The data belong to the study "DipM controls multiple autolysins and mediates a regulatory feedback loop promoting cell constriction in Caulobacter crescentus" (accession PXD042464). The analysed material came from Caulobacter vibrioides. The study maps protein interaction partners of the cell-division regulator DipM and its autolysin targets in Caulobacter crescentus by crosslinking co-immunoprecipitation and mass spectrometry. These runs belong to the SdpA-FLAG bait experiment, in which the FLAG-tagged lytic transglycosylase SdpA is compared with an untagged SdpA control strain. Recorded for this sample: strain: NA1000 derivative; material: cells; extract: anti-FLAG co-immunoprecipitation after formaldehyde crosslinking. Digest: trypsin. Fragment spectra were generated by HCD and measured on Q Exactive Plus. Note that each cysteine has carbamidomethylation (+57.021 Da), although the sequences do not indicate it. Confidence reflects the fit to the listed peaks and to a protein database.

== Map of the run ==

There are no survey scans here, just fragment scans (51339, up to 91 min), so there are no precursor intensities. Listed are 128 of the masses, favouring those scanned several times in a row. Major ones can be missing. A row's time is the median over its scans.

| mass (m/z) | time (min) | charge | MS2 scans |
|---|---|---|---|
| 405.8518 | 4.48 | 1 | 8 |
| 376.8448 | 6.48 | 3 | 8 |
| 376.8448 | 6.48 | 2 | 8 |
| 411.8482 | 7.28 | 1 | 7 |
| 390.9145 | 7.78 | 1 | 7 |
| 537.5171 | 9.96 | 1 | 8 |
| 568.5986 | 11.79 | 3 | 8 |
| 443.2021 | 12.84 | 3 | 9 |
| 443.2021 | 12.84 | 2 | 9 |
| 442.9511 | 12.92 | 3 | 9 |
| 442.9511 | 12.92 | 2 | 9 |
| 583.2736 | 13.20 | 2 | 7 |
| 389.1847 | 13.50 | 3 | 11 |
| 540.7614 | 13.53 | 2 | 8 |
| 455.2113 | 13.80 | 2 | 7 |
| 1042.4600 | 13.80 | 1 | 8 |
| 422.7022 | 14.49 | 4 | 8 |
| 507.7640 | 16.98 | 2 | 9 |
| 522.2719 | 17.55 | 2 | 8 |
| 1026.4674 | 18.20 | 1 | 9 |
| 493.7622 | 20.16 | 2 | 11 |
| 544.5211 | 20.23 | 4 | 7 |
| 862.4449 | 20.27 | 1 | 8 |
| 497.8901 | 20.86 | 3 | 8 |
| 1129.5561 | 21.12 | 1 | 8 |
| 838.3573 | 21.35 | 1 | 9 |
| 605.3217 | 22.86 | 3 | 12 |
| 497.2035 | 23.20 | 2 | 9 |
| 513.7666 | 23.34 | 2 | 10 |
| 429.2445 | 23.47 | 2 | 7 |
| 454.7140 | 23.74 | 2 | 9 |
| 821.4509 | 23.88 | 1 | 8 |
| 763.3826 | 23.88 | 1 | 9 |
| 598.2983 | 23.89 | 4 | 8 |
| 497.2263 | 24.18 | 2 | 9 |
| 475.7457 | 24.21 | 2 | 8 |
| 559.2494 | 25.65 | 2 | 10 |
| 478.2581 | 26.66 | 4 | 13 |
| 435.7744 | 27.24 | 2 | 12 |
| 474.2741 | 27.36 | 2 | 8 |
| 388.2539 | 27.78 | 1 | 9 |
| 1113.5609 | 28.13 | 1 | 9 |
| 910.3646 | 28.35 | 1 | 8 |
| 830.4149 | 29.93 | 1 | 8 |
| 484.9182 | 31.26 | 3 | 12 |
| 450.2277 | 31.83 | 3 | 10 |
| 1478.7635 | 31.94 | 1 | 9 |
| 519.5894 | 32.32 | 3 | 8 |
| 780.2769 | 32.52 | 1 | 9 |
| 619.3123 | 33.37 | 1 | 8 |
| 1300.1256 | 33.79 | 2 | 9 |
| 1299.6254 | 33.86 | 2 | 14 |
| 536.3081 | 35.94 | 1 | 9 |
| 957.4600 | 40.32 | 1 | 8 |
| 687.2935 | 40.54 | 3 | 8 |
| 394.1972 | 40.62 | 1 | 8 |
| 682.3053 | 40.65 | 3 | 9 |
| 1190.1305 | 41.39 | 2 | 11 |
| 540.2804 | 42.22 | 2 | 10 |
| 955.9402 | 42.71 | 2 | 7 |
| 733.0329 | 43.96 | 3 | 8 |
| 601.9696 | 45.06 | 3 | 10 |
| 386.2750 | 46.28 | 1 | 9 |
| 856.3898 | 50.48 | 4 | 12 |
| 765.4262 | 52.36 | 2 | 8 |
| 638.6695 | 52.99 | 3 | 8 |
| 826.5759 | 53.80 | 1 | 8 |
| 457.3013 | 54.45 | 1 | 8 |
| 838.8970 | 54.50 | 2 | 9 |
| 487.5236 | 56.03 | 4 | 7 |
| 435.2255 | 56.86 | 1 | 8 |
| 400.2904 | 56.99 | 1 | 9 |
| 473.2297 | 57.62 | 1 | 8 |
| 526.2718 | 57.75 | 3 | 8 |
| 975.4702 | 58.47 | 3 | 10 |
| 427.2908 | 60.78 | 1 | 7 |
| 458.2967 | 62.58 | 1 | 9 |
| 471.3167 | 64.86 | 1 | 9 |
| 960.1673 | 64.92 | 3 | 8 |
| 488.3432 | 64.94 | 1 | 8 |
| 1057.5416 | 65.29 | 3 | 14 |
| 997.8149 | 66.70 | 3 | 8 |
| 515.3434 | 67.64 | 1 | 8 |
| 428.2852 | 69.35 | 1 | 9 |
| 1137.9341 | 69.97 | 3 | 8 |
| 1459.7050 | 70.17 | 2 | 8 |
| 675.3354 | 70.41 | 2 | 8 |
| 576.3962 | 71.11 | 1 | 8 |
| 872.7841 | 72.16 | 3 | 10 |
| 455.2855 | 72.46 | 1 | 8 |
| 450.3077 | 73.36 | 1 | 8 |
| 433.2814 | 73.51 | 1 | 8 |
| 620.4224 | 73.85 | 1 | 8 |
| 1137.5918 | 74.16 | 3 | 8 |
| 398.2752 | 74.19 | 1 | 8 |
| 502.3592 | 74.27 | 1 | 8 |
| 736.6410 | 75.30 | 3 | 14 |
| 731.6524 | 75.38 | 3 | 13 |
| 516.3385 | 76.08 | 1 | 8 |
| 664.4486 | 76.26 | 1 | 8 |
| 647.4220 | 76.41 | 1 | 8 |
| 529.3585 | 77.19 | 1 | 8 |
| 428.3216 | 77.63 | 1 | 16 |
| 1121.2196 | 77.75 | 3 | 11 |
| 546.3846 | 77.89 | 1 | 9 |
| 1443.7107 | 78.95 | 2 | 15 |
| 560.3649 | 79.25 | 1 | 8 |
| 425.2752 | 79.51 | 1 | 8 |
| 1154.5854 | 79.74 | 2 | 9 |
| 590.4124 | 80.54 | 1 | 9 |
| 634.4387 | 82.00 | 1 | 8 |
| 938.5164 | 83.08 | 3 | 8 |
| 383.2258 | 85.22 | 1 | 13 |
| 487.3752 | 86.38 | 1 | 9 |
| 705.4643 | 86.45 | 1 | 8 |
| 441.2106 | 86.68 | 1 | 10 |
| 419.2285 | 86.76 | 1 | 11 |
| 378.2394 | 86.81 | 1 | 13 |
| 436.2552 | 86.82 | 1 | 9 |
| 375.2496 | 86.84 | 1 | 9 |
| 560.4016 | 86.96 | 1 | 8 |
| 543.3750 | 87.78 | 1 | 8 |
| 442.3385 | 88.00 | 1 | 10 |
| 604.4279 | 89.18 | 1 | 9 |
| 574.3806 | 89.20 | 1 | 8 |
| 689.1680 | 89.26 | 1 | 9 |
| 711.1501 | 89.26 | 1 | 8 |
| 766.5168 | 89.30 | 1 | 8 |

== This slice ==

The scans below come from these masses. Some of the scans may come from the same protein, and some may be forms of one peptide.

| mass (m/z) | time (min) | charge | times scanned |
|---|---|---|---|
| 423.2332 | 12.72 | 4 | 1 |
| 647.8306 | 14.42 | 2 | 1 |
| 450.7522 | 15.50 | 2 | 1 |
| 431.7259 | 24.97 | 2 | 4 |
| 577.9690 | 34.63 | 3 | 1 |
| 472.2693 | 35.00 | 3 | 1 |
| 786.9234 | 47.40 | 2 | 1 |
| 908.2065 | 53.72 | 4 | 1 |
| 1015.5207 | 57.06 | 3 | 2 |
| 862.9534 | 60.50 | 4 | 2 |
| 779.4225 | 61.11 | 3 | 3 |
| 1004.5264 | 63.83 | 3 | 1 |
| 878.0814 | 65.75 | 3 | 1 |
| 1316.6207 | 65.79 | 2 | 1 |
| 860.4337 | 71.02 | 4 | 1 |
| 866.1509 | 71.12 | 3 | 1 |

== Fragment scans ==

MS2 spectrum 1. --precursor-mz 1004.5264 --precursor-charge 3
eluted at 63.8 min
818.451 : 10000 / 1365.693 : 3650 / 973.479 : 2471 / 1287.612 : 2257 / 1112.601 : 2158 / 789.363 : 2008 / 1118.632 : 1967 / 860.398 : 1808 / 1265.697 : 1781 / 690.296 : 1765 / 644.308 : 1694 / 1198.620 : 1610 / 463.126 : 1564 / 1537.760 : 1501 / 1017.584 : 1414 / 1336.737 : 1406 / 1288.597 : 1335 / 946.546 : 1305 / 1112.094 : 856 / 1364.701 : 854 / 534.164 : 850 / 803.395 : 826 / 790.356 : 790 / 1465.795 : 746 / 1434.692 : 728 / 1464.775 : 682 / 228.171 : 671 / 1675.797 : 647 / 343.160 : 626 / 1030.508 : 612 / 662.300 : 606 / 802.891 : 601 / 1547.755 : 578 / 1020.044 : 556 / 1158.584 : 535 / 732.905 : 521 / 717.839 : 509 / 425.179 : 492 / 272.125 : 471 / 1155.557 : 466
Peptide: [-17.0265]-QNAQQHVALGQEFLGAAFTAKPGAVFTAR, 99%
Fragment assignments: 818.451 y(8), 973.479 b(9), 1287.612 b(12), 1112.601 y(22)++ M+1, 789.363 b(7), 1118.632 y(11), 860.398 b(8), 1265.697 y(12), 690.296 b(6), 644.308 b(12)++, 1017.584 y(10), 1336.737 y(13), 946.546 y(9), 1112.094 y(22)++, 803.395 b(15)++ M+1, 1434.692 b(13), 1464.775 y(15), 1675.797 b(16), 1030.508 b(10), 662.300 a(6), 802.891 b(15)++, 1547.755 b(14), 1020.044 y(20)++, 1158.584 b(11), 732.905 y(15)++, 717.839 b(13)++, 425.179 b(4)

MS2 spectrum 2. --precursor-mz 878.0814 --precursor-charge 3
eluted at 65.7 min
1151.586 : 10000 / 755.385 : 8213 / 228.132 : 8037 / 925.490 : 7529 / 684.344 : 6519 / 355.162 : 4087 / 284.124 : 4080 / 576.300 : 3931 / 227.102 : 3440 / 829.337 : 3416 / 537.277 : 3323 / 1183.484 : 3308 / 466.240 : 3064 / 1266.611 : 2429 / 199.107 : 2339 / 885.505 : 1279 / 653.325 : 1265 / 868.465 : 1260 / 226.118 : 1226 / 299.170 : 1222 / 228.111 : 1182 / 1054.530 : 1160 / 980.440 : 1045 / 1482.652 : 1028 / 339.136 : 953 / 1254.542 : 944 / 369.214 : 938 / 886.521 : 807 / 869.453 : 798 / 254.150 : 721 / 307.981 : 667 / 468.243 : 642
Peptide: GVAAPQEPDWSDLDPEGLAFAYQR, 99%
Fragment assignments: 1151.586 y(10), 755.385 y(6), 228.132 b(3), 925.490 y(8), 684.344 y(5), 355.162 internal-PQE, 284.124 internal-PEG, 576.300 y(10)++, 227.102 internal-EP, 537.277 y(4), 466.240 y(3), 1266.611 y(11), 199.107 internal-EP-CO, 653.325 b(7), 868.465 y(7), 226.118 internal-PQ, 299.170 b(4), 1054.530 y(9), 468.243 internal-PEGLA

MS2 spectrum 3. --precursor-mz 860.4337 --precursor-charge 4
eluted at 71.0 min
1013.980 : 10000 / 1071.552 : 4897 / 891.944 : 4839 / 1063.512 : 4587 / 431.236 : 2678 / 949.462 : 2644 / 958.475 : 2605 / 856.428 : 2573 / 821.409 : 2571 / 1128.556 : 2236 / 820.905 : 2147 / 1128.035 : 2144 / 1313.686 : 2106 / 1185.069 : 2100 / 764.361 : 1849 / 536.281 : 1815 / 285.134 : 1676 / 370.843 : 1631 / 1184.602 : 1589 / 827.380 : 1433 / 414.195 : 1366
Peptide: FHPATGFSLLLEVEDAALNNRPNDATVDAQGR, 90%
Fragment assignments: 1013.980 y(19)++, 1071.552 b(10), 891.944 y(17)++, 1063.512 y(20)++, 431.236 y(4), 949.462 y(18)++, 958.475 b(9), 856.428 y(16)++, 821.409 y(15)++ M+1, 820.905 y(15)++, 1128.035 y(21)++, 1313.686 b(12), 764.361 y(14)++, 536.281 b(10)++, 285.134 b(2), 827.380 b(8)-H2O, 414.195 b(8)-H2O++

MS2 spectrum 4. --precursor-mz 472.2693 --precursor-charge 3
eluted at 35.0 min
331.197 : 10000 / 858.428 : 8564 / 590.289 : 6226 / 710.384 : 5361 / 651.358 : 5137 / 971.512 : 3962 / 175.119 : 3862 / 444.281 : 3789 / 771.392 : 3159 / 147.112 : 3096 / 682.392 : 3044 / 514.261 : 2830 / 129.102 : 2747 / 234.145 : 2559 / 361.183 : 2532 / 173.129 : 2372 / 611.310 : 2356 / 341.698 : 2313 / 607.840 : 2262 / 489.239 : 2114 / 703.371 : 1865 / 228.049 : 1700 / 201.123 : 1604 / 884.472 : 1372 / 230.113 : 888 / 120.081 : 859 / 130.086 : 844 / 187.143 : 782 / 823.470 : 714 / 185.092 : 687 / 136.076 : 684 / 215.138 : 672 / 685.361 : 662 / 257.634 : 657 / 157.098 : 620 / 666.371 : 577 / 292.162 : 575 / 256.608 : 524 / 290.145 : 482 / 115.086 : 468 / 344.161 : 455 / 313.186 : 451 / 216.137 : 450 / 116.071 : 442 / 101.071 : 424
Peptide: LSGDRLTLDIPSK, 98%
Fragment assignments: 331.197 y(3), 651.358 y(12)++, 971.512 b(9), 444.281 y(4), 147.112 y(1), 129.102 y(1)-H2O, 234.145 y(2), 173.129 a(2), 607.840 y(11)++, 201.123 b(2), 130.086 y(1)-NH3, 157.098 y(3)-H2O++, 313.186 y(3)-H2O
Probable second peptide in the scan: LERDPVITQADR, charge 3, m/z 471.59; its peaks: 175.119 y(1), 290.145 y(2), 361.183 y(3), 489.239 y(4), 514.261 b(4), 590.289 y(5), 611.310 b(5), 703.371 y(6), 710.384 b(6), 823.470 b(7)

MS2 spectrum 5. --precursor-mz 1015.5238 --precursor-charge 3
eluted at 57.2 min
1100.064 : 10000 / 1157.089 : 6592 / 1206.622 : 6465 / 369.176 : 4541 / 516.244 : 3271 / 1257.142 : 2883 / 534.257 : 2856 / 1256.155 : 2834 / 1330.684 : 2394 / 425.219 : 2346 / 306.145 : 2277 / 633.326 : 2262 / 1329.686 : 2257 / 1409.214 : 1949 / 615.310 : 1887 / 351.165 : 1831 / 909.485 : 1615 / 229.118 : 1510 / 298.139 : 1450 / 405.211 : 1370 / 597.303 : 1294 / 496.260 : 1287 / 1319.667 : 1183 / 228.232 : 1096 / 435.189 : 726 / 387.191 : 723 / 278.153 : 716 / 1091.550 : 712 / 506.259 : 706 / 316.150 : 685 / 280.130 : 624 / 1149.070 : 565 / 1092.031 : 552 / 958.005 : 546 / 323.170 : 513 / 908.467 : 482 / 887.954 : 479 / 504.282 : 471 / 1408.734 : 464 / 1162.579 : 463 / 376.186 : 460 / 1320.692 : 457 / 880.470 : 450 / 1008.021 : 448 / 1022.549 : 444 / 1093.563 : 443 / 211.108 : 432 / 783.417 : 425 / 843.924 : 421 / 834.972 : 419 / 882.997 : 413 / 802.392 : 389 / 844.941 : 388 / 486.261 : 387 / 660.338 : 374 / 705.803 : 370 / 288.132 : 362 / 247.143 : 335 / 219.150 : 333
Peptide: EVSAFVVNPSTVQRPNPPTDAQLTAFMK, 99%
Fragment assignments: 1100.064 y(20)++, 1157.089 y(21)++, 1206.622 y(22)++, 369.176 b(4)-H2O, 516.244 b(5)-H2O, 534.257 b(5), 1256.155 y(23)++, 425.219 y(3), 306.145 internal-SAF, 633.326 b(6), 1329.686 y(24)++, 615.310 b(6)-H2O, 909.485 y(8), 229.118 b(2), 298.139 b(3)-H2O, 405.211 internal-VSAF, 597.303 y(5), 496.260 y(4), 1319.667 y(12), 387.191 b(4), 278.153 y(2), 1091.550 y(20)-NH3++, 506.259 a(5), 316.150 b(3), 1408.734 y(26)++, 1320.692 y(24)-H2O++, 1008.021 y(18)++, 211.108 b(2)-H2O, 660.338 y(12)++, 288.132 internal-SAF-H2O, 247.143 internal-FV, 219.150 internal-FV-CO

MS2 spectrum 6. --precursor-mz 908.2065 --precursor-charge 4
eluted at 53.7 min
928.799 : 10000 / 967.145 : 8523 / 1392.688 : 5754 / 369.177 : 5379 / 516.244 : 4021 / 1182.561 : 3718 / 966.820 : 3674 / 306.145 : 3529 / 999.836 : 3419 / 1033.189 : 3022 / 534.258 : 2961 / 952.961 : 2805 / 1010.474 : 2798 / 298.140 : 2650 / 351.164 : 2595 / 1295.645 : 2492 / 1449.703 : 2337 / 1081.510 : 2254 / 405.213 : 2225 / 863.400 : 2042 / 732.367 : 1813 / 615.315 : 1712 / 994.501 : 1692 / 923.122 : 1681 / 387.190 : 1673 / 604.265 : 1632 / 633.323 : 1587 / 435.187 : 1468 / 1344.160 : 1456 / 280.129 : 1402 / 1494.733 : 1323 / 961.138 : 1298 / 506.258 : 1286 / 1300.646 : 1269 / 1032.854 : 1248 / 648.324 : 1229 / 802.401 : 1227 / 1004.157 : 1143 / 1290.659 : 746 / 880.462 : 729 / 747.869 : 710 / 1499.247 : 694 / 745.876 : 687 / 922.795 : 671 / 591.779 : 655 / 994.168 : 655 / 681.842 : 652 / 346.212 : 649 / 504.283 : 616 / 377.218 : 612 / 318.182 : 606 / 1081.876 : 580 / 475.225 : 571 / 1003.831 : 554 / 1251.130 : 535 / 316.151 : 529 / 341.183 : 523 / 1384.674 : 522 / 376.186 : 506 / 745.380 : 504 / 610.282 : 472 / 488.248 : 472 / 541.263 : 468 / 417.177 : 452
Relative to scan 5, the neutral mass is about 585.25 Da heavier. The peaks in common include that scan's b(3), b(4), b(5) and b(6). Moved by the same mass: that scan's y(2) to 863.400 (y(7) here), y(3) to 1010.474 (y(8) here), y(4) to 1081.510 (y(9) here), y(5) to 1182.561 (y(10) here), y(8) to 1494.733 (y(13) here).
Peptide: EVSAFVVNPSTVQRPNPPTDAQLTAFMKENADR, 99%
Fragment assignments: 928.799 y(25)+++, 1392.688 y(25)++, 369.177 b(4)-H2O, 516.244 b(5)-H2O, 1182.561 y(10), 966.820 y(26)+++, 306.145 internal-SAF, 999.836 y(27)+++, 1033.189 y(28)+++ M+1, 534.258 b(5), 952.961 y(17)++, 1010.474 y(8), 298.140 b(3)-H2O, 1295.645 y(11), 1449.703 b(27)++, 1081.510 y(9), 405.213 internal-VSAF, 863.400 y(7), 732.367 y(6), 615.315 b(6)-H2O, 387.190 b(4), 604.265 y(5), 633.323 b(6), 1344.160 y(24)++, 1494.733 y(13), 506.258 a(5), 1300.646 y(23)++, 1032.854 y(28)+++, 648.324 y(11)++, 747.869 y(13)++, 1499.247 y(27)++, 591.779 y(10)++, 346.212 internal-FVV, 318.182 internal-AFV, 1081.876 y(29)+++, 475.225 y(4), 316.151 b(3), 610.282 internal-PPTDAQ, 541.263 y(9)++

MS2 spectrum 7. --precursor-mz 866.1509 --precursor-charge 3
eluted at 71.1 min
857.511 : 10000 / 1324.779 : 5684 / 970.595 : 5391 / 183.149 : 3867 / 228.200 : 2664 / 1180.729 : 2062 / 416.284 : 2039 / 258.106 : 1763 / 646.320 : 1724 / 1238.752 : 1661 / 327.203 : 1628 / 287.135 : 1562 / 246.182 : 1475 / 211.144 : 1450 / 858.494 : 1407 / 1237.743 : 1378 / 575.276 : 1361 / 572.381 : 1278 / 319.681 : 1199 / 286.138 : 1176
Peptide: VADAAFALQTGQVSGPIIGDLGVAVVK, 90%
Fragment assignments: 857.511 y(9), 1324.779 y(14), 970.595 y(10), 183.149 internal-PI-CO, 1180.729 y(12), 416.284 y(4), 258.106 internal-ADA, 646.320 b(7), 1238.752 y(13) M+1, 327.203 internal-GVAV, 287.135 internal-QTG, 246.182 y(2), 211.144 internal-PI, 1237.743 y(13), 575.276 b(6), 572.381 y(6), 286.138 b(3)

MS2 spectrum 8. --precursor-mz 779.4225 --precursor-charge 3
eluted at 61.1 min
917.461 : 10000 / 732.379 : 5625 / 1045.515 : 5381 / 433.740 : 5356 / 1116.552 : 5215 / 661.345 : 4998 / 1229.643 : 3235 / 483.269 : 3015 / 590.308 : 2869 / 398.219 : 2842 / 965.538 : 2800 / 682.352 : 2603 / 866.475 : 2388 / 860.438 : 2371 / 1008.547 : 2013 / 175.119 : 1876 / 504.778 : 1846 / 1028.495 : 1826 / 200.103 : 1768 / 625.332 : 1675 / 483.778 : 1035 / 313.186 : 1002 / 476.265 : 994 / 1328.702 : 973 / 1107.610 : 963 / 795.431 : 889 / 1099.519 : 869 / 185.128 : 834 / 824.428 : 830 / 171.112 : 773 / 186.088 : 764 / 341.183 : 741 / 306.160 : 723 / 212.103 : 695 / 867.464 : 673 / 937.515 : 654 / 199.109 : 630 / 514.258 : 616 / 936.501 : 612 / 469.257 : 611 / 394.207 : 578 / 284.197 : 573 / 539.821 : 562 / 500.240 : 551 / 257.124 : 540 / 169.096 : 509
Peptide: AAPTANVAQIAVLAQGQAANGLMR, 99%
Fragment assignments: 917.461 y(9), 732.379 y(7), 1045.515 y(10), 1116.552 y(11), 661.345 y(6), 1229.643 y(12), 590.308 y(5), 860.438 y(8), 1008.547 b(11), 175.119 y(1), 1028.495 y(10)-NH3, 200.103 internal-AQ, 625.332 b(7), 313.186 a(4), 476.265 y(4), 1328.702 y(13), 1107.610 b(12), 1099.519 y(11)-NH3, 185.128 internal-IA, 824.428 b(9), 171.112 internal-VA, 186.088 internal-AN, 341.183 b(4), 306.160 y(2), 937.515 b(10), 199.109 internal-PT, 394.207 b(5)-H2O, 284.197 internal-IAV, 257.124 internal-AQG, 169.096 internal-AP

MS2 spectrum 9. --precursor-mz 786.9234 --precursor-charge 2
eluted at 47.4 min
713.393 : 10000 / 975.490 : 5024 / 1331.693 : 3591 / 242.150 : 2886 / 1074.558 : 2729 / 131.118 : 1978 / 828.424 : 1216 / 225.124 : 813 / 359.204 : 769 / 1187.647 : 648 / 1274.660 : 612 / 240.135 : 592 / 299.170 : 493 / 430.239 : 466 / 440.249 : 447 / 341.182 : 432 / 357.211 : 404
Peptide: LQGSLVFDPVSAPSR, 99%
Fragment assignments: 713.393 y(7), 975.490 y(9), 1331.693 y(13), 242.150 b(2), 1074.558 y(10), 828.424 y(8), 225.124 b(2)-NH3, 359.204 y(3), 1187.647 y(11), 1274.660 y(12), 299.170 b(3), 430.239 y(4), 357.211 internal-GSLV

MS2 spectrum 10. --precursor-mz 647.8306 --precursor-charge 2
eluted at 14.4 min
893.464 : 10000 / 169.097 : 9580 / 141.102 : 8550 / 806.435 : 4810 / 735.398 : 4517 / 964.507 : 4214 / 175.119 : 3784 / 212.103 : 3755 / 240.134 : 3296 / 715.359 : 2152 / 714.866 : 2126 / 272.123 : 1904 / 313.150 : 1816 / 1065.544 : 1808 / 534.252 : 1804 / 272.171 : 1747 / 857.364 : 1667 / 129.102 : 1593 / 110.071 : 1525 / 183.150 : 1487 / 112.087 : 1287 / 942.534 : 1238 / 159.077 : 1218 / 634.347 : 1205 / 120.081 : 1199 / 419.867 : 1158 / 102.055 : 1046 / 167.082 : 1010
Peptide: ASATASATASTSIR, 90%
Fragment assignments: 893.464 y(9), 806.435 y(8), 735.398 y(7), 964.507 y(10), 175.119 y(1), 212.103 b(3)-H2O, 313.150 b(4)-H2O, 1065.544 y(11), 112.087 imm(R-NH3), 159.077 b(2), 634.347 y(6)

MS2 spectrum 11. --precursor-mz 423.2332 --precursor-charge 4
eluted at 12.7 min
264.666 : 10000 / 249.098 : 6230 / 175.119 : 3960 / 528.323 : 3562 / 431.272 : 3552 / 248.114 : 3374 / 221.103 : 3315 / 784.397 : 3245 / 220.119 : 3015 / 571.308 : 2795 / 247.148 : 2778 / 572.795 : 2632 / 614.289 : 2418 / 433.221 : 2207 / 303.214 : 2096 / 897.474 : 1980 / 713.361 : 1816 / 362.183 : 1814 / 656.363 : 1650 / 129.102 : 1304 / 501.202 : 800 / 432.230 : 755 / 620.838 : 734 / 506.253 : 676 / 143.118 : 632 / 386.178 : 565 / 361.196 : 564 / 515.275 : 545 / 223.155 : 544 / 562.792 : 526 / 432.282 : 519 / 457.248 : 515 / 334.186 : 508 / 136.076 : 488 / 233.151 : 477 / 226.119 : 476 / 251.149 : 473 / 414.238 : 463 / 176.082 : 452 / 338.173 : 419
Peptide: QHIAVLDRNDPQKR, 99%
Fragment assignments: 264.666 y(4)++, 249.098 b(2)-NH3, 175.119 y(1), 528.323 y(4), 431.272 y(3), 248.114 b(2)-H2O, 571.308 y(9)++, 572.795 b(10)-H2O++, 433.221 b(4)-NH3, 303.214 y(2), 362.183 b(3)-NH3, 656.363 y(11)++, 501.202 internal-DRND, 432.230 b(4)-H2O, 620.838 y(10)++, 506.253 y(8)-NH3++, 386.178 internal-DRN, 361.196 b(3)-H2O, 515.275 b(9)-H2O++, 223.155 internal-HI-CO, 562.792 y(9)-NH3++, 457.248 y(7)++, 226.119 internal-PQ, 251.149 internal-HI, 414.238 y(10)+++

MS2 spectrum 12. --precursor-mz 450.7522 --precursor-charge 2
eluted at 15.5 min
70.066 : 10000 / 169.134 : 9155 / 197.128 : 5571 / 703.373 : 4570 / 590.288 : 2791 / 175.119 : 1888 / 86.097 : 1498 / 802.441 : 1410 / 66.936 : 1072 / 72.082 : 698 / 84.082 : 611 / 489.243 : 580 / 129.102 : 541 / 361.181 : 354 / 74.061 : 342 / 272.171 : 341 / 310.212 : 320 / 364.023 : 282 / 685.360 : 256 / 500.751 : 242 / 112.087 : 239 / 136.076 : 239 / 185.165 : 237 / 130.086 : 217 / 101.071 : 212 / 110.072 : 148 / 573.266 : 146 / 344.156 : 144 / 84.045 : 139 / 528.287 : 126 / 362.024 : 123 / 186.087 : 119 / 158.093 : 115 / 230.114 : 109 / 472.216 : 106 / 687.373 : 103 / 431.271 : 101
Peptide: none found

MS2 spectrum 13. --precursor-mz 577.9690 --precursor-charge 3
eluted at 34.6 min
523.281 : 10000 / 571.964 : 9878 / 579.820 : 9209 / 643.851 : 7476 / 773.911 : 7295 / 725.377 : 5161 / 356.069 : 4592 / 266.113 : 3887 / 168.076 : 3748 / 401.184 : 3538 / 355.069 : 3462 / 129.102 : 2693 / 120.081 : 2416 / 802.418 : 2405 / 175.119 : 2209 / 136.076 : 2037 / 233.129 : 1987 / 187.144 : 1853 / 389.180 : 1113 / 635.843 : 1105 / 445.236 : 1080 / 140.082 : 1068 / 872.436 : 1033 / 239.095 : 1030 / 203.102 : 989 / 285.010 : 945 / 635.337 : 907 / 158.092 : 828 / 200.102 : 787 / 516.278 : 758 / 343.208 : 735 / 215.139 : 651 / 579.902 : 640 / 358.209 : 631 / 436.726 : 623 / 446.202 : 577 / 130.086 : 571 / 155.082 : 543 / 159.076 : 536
Peptide: QGPYQLGVFGGREPAR, 99%
Fragment assignments: 523.281 y(10)++, 571.964 parent-H2O+++, 579.820 y(11)++, 643.851 y(12)++, 773.911 y(14)++, 725.377 y(13)++, 266.113 b(3)-NH3, 168.076 b(2)-H2O, 120.081 imm(F), 802.418 y(15)++, 175.119 y(1), 136.076 imm(Y), 389.180 internal-PYQ, 635.843 y(12)-NH3++ M+1, 445.236 y(8)++, 872.436 y(8)-NH3, 635.337 y(12)-NH3++, 158.092 a(2), 516.278 y(14)+++, 343.208 y(3), 436.726 y(8)-NH3++, 446.202 b(4), 155.082 internal-GP

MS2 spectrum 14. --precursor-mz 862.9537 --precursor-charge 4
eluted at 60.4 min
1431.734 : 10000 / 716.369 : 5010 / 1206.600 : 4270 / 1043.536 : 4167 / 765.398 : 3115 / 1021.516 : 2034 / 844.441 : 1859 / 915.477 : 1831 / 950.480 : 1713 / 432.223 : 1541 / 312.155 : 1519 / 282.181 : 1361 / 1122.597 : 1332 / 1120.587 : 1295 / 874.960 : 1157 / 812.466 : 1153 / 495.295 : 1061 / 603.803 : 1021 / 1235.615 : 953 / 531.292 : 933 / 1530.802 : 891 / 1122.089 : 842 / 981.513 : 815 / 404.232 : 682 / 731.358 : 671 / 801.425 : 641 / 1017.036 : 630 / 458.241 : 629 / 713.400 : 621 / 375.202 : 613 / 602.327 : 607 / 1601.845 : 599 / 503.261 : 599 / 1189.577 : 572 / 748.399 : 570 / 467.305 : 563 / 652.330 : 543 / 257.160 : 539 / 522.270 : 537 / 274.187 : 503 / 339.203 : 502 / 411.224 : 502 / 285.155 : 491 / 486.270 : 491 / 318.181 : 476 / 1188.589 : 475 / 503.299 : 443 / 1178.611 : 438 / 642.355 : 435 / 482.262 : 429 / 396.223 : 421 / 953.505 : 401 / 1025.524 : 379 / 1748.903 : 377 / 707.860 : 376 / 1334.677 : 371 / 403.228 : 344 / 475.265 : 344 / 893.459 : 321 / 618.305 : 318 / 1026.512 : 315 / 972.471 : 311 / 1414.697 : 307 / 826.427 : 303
Peptide: KGLSDETLAQYPLAGGVFAVPVDVAGQPQHEVR, 99%
Fragment assignments: 1431.734 y(13), 716.369 y(13)++, 1206.600 b(11), 1043.536 b(10), 765.398 y(6), 1021.516 y(9), 844.441 b(8), 915.477 b(9), 950.480 y(8), 312.155 internal-PVD, 282.181 b(3)-NH3, 1122.597 y(22)++ M+1, 1120.587 y(10), 874.960 y(16)++, 495.295 internal-PLAGGV, 603.803 b(11)++, 1235.615 y(11), 1530.802 y(14), 1122.089 y(22)++, 981.513 y(19)++, 731.358 b(7), 1017.036 y(20)++, 458.241 b(9)++, 375.202 internal-GVFA, 1189.577 b(11)-NH3, 748.399 y(22)+++, 652.330 b(12)++, 257.160 y(2)-NH3, 522.270 b(10)++, 274.187 y(2), 339.203 internal-PLAG, 411.224 internal-VPVD, 285.155 internal-AGGV, 318.181 internal-VFA, 1188.589 b(11)-H2O, 1178.611 a(11), 482.262 internal-PVDVA, 396.223 internal-PLAGG, 1025.524 b(10)-H2O, 1748.903 y(16), 707.860 y(13)-NH3++, 1334.677 y(12), 403.228 y(3), 893.459 y(7), 618.305 y(11)++, 1026.512 b(10)-NH3, 1414.697 y(13)-NH3, 826.427 b(8)-H2O

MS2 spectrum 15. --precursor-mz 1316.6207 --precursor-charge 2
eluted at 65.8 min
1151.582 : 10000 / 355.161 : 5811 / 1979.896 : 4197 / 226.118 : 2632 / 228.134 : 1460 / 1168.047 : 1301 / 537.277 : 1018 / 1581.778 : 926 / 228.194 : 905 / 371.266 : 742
The same neutral mass as scan 2, at another charge and at about the same time. Shared peaks include scan 2's b(3), y(4) and y(10).
Peptide: GVAAPQEPDWSDLDPEGLAFAYQR, 60%
Fragment assignments: 1151.582 y(10), 355.161 internal-PQE, 1979.896 y(17), 226.118 internal-PQ, 228.134 b(3), 537.277 y(4)

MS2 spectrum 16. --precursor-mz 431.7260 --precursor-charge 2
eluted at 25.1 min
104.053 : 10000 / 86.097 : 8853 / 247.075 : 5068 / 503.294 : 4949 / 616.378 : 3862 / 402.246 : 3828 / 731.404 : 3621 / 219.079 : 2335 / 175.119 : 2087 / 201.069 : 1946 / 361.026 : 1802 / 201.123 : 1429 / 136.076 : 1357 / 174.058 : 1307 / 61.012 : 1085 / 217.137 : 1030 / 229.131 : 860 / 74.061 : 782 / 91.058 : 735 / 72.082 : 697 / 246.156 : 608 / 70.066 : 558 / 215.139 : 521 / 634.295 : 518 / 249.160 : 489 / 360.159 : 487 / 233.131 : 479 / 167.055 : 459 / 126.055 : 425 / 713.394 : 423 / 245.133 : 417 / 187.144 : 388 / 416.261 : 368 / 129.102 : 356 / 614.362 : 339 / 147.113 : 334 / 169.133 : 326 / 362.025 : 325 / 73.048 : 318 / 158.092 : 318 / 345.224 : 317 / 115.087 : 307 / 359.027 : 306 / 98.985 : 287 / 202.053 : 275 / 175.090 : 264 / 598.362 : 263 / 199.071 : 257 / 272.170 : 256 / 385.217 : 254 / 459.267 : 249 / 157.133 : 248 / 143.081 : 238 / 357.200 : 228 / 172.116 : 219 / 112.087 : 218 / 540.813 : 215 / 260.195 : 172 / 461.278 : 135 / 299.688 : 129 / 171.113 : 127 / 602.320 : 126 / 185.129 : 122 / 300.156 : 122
Peptide: MDLTGVAR, 99%
Fragment assignments: 104.053 imm(M), 86.097 imm(L/I), 247.075 b(2), 503.294 y(5), 616.378 y(6), 402.246 y(4), 731.404 y(7), 219.079 a(2), 175.119 y(1), 229.131 y(2)-NH3, 74.061 imm(T), 72.082 imm(V), 246.156 y(2), 215.139 internal-LT, 360.159 b(3), 713.394 y(7)-H2O, 187.144 internal-LT-CO, 158.092 y(1)-NH3, 345.224 y(3), 598.362 y(6)-H2O, 385.217 y(4)-NH3, 357.200 y(7)-H2O++, 112.087 imm(R-NH3), 299.688 y(6)-H2O++, 171.113 internal-VA

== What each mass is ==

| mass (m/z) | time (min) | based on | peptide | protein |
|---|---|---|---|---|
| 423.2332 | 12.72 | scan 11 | QHIAVLDRNDPQKR | abfA |
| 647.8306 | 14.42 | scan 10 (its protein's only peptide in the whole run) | ASATASATASTSIR | Articulin (A0A0H3C5D9) (rests on one peptide) |
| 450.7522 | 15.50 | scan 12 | unlabelled | - |
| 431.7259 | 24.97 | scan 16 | MDLTGVAR | xylC |
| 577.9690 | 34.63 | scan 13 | QGPYQLGVFGGREPAR | chorismate mutase (A0A0H3C8Q9) |
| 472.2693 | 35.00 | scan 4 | LSGDRLTLDIPSK | abfA |
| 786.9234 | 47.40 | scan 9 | LQGSLVFDPVSAPSR | HATPase superfamily protein (A0A0H3C7A1) |
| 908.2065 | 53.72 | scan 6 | EVSAFVVNPSTVQRPNPPTDAQLTAFMKENADR | Parvulin-like PPIase (A0A0H3C975) |
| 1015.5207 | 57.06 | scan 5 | EVSAFVVNPSTVQRPNPPTDAQLTAFMK | Parvulin-like PPIase (A0A0H3C975) |
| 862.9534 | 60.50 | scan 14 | KGLSDETLAQYPLAGGVFAVPVDVAGQPQHEVR | xylC |
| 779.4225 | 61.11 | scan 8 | AAPTANVAQIAVLAQGQAANGLMR | Parvulin-like PPIase (A0A0H3C975) |
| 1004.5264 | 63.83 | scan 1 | [-17.0265]-QNAQQHVALGQEFLGAAFTAKPGAVFTAR | Parvulin-like PPIase (A0A0H3C975) |
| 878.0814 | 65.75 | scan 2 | GVAAPQEPDWSDLDPEGLAFAYQR | HemY domain membrane protein (A0A0H3C3P8) |
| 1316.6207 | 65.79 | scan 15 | GVAAPQEPDWSDLDPEGLAFAYQR (uncertain) | HemY domain membrane protein (A0A0H3C3P8), if the peptide is right |
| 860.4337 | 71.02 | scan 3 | FHPATGFSLLLEVEDAALNNRPNDATVDAQGR | xylC |
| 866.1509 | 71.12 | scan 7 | VADAAFALQTGQVSGPIIGDLGVAVVK | Parvulin-like PPIase (A0A0H3C975) |

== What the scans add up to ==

- Scans 1, 5, 6, 7 and 8: 5 peptides of Parvulin-like PPIase (CCNA_01971, A0A0H3C975). These scans cover residues 198-230, 330-356, 538-566 and 584-607 of its 654 residues.
- Scans 3, 14 and 16: 3 peptides of D-xylonolactone lactonase (xylC, Q9A9Z1). These scans cover residues 78-109, 129-136 and 255-287 of its 289 residues.
- Scans 4 and 11: 2 peptides of non-reducing end alpha-L-arabinofuranosidase (abfA, A0A0H3C6Q9). These scans cover residues 300-313 and 496-508 of its 516 residues.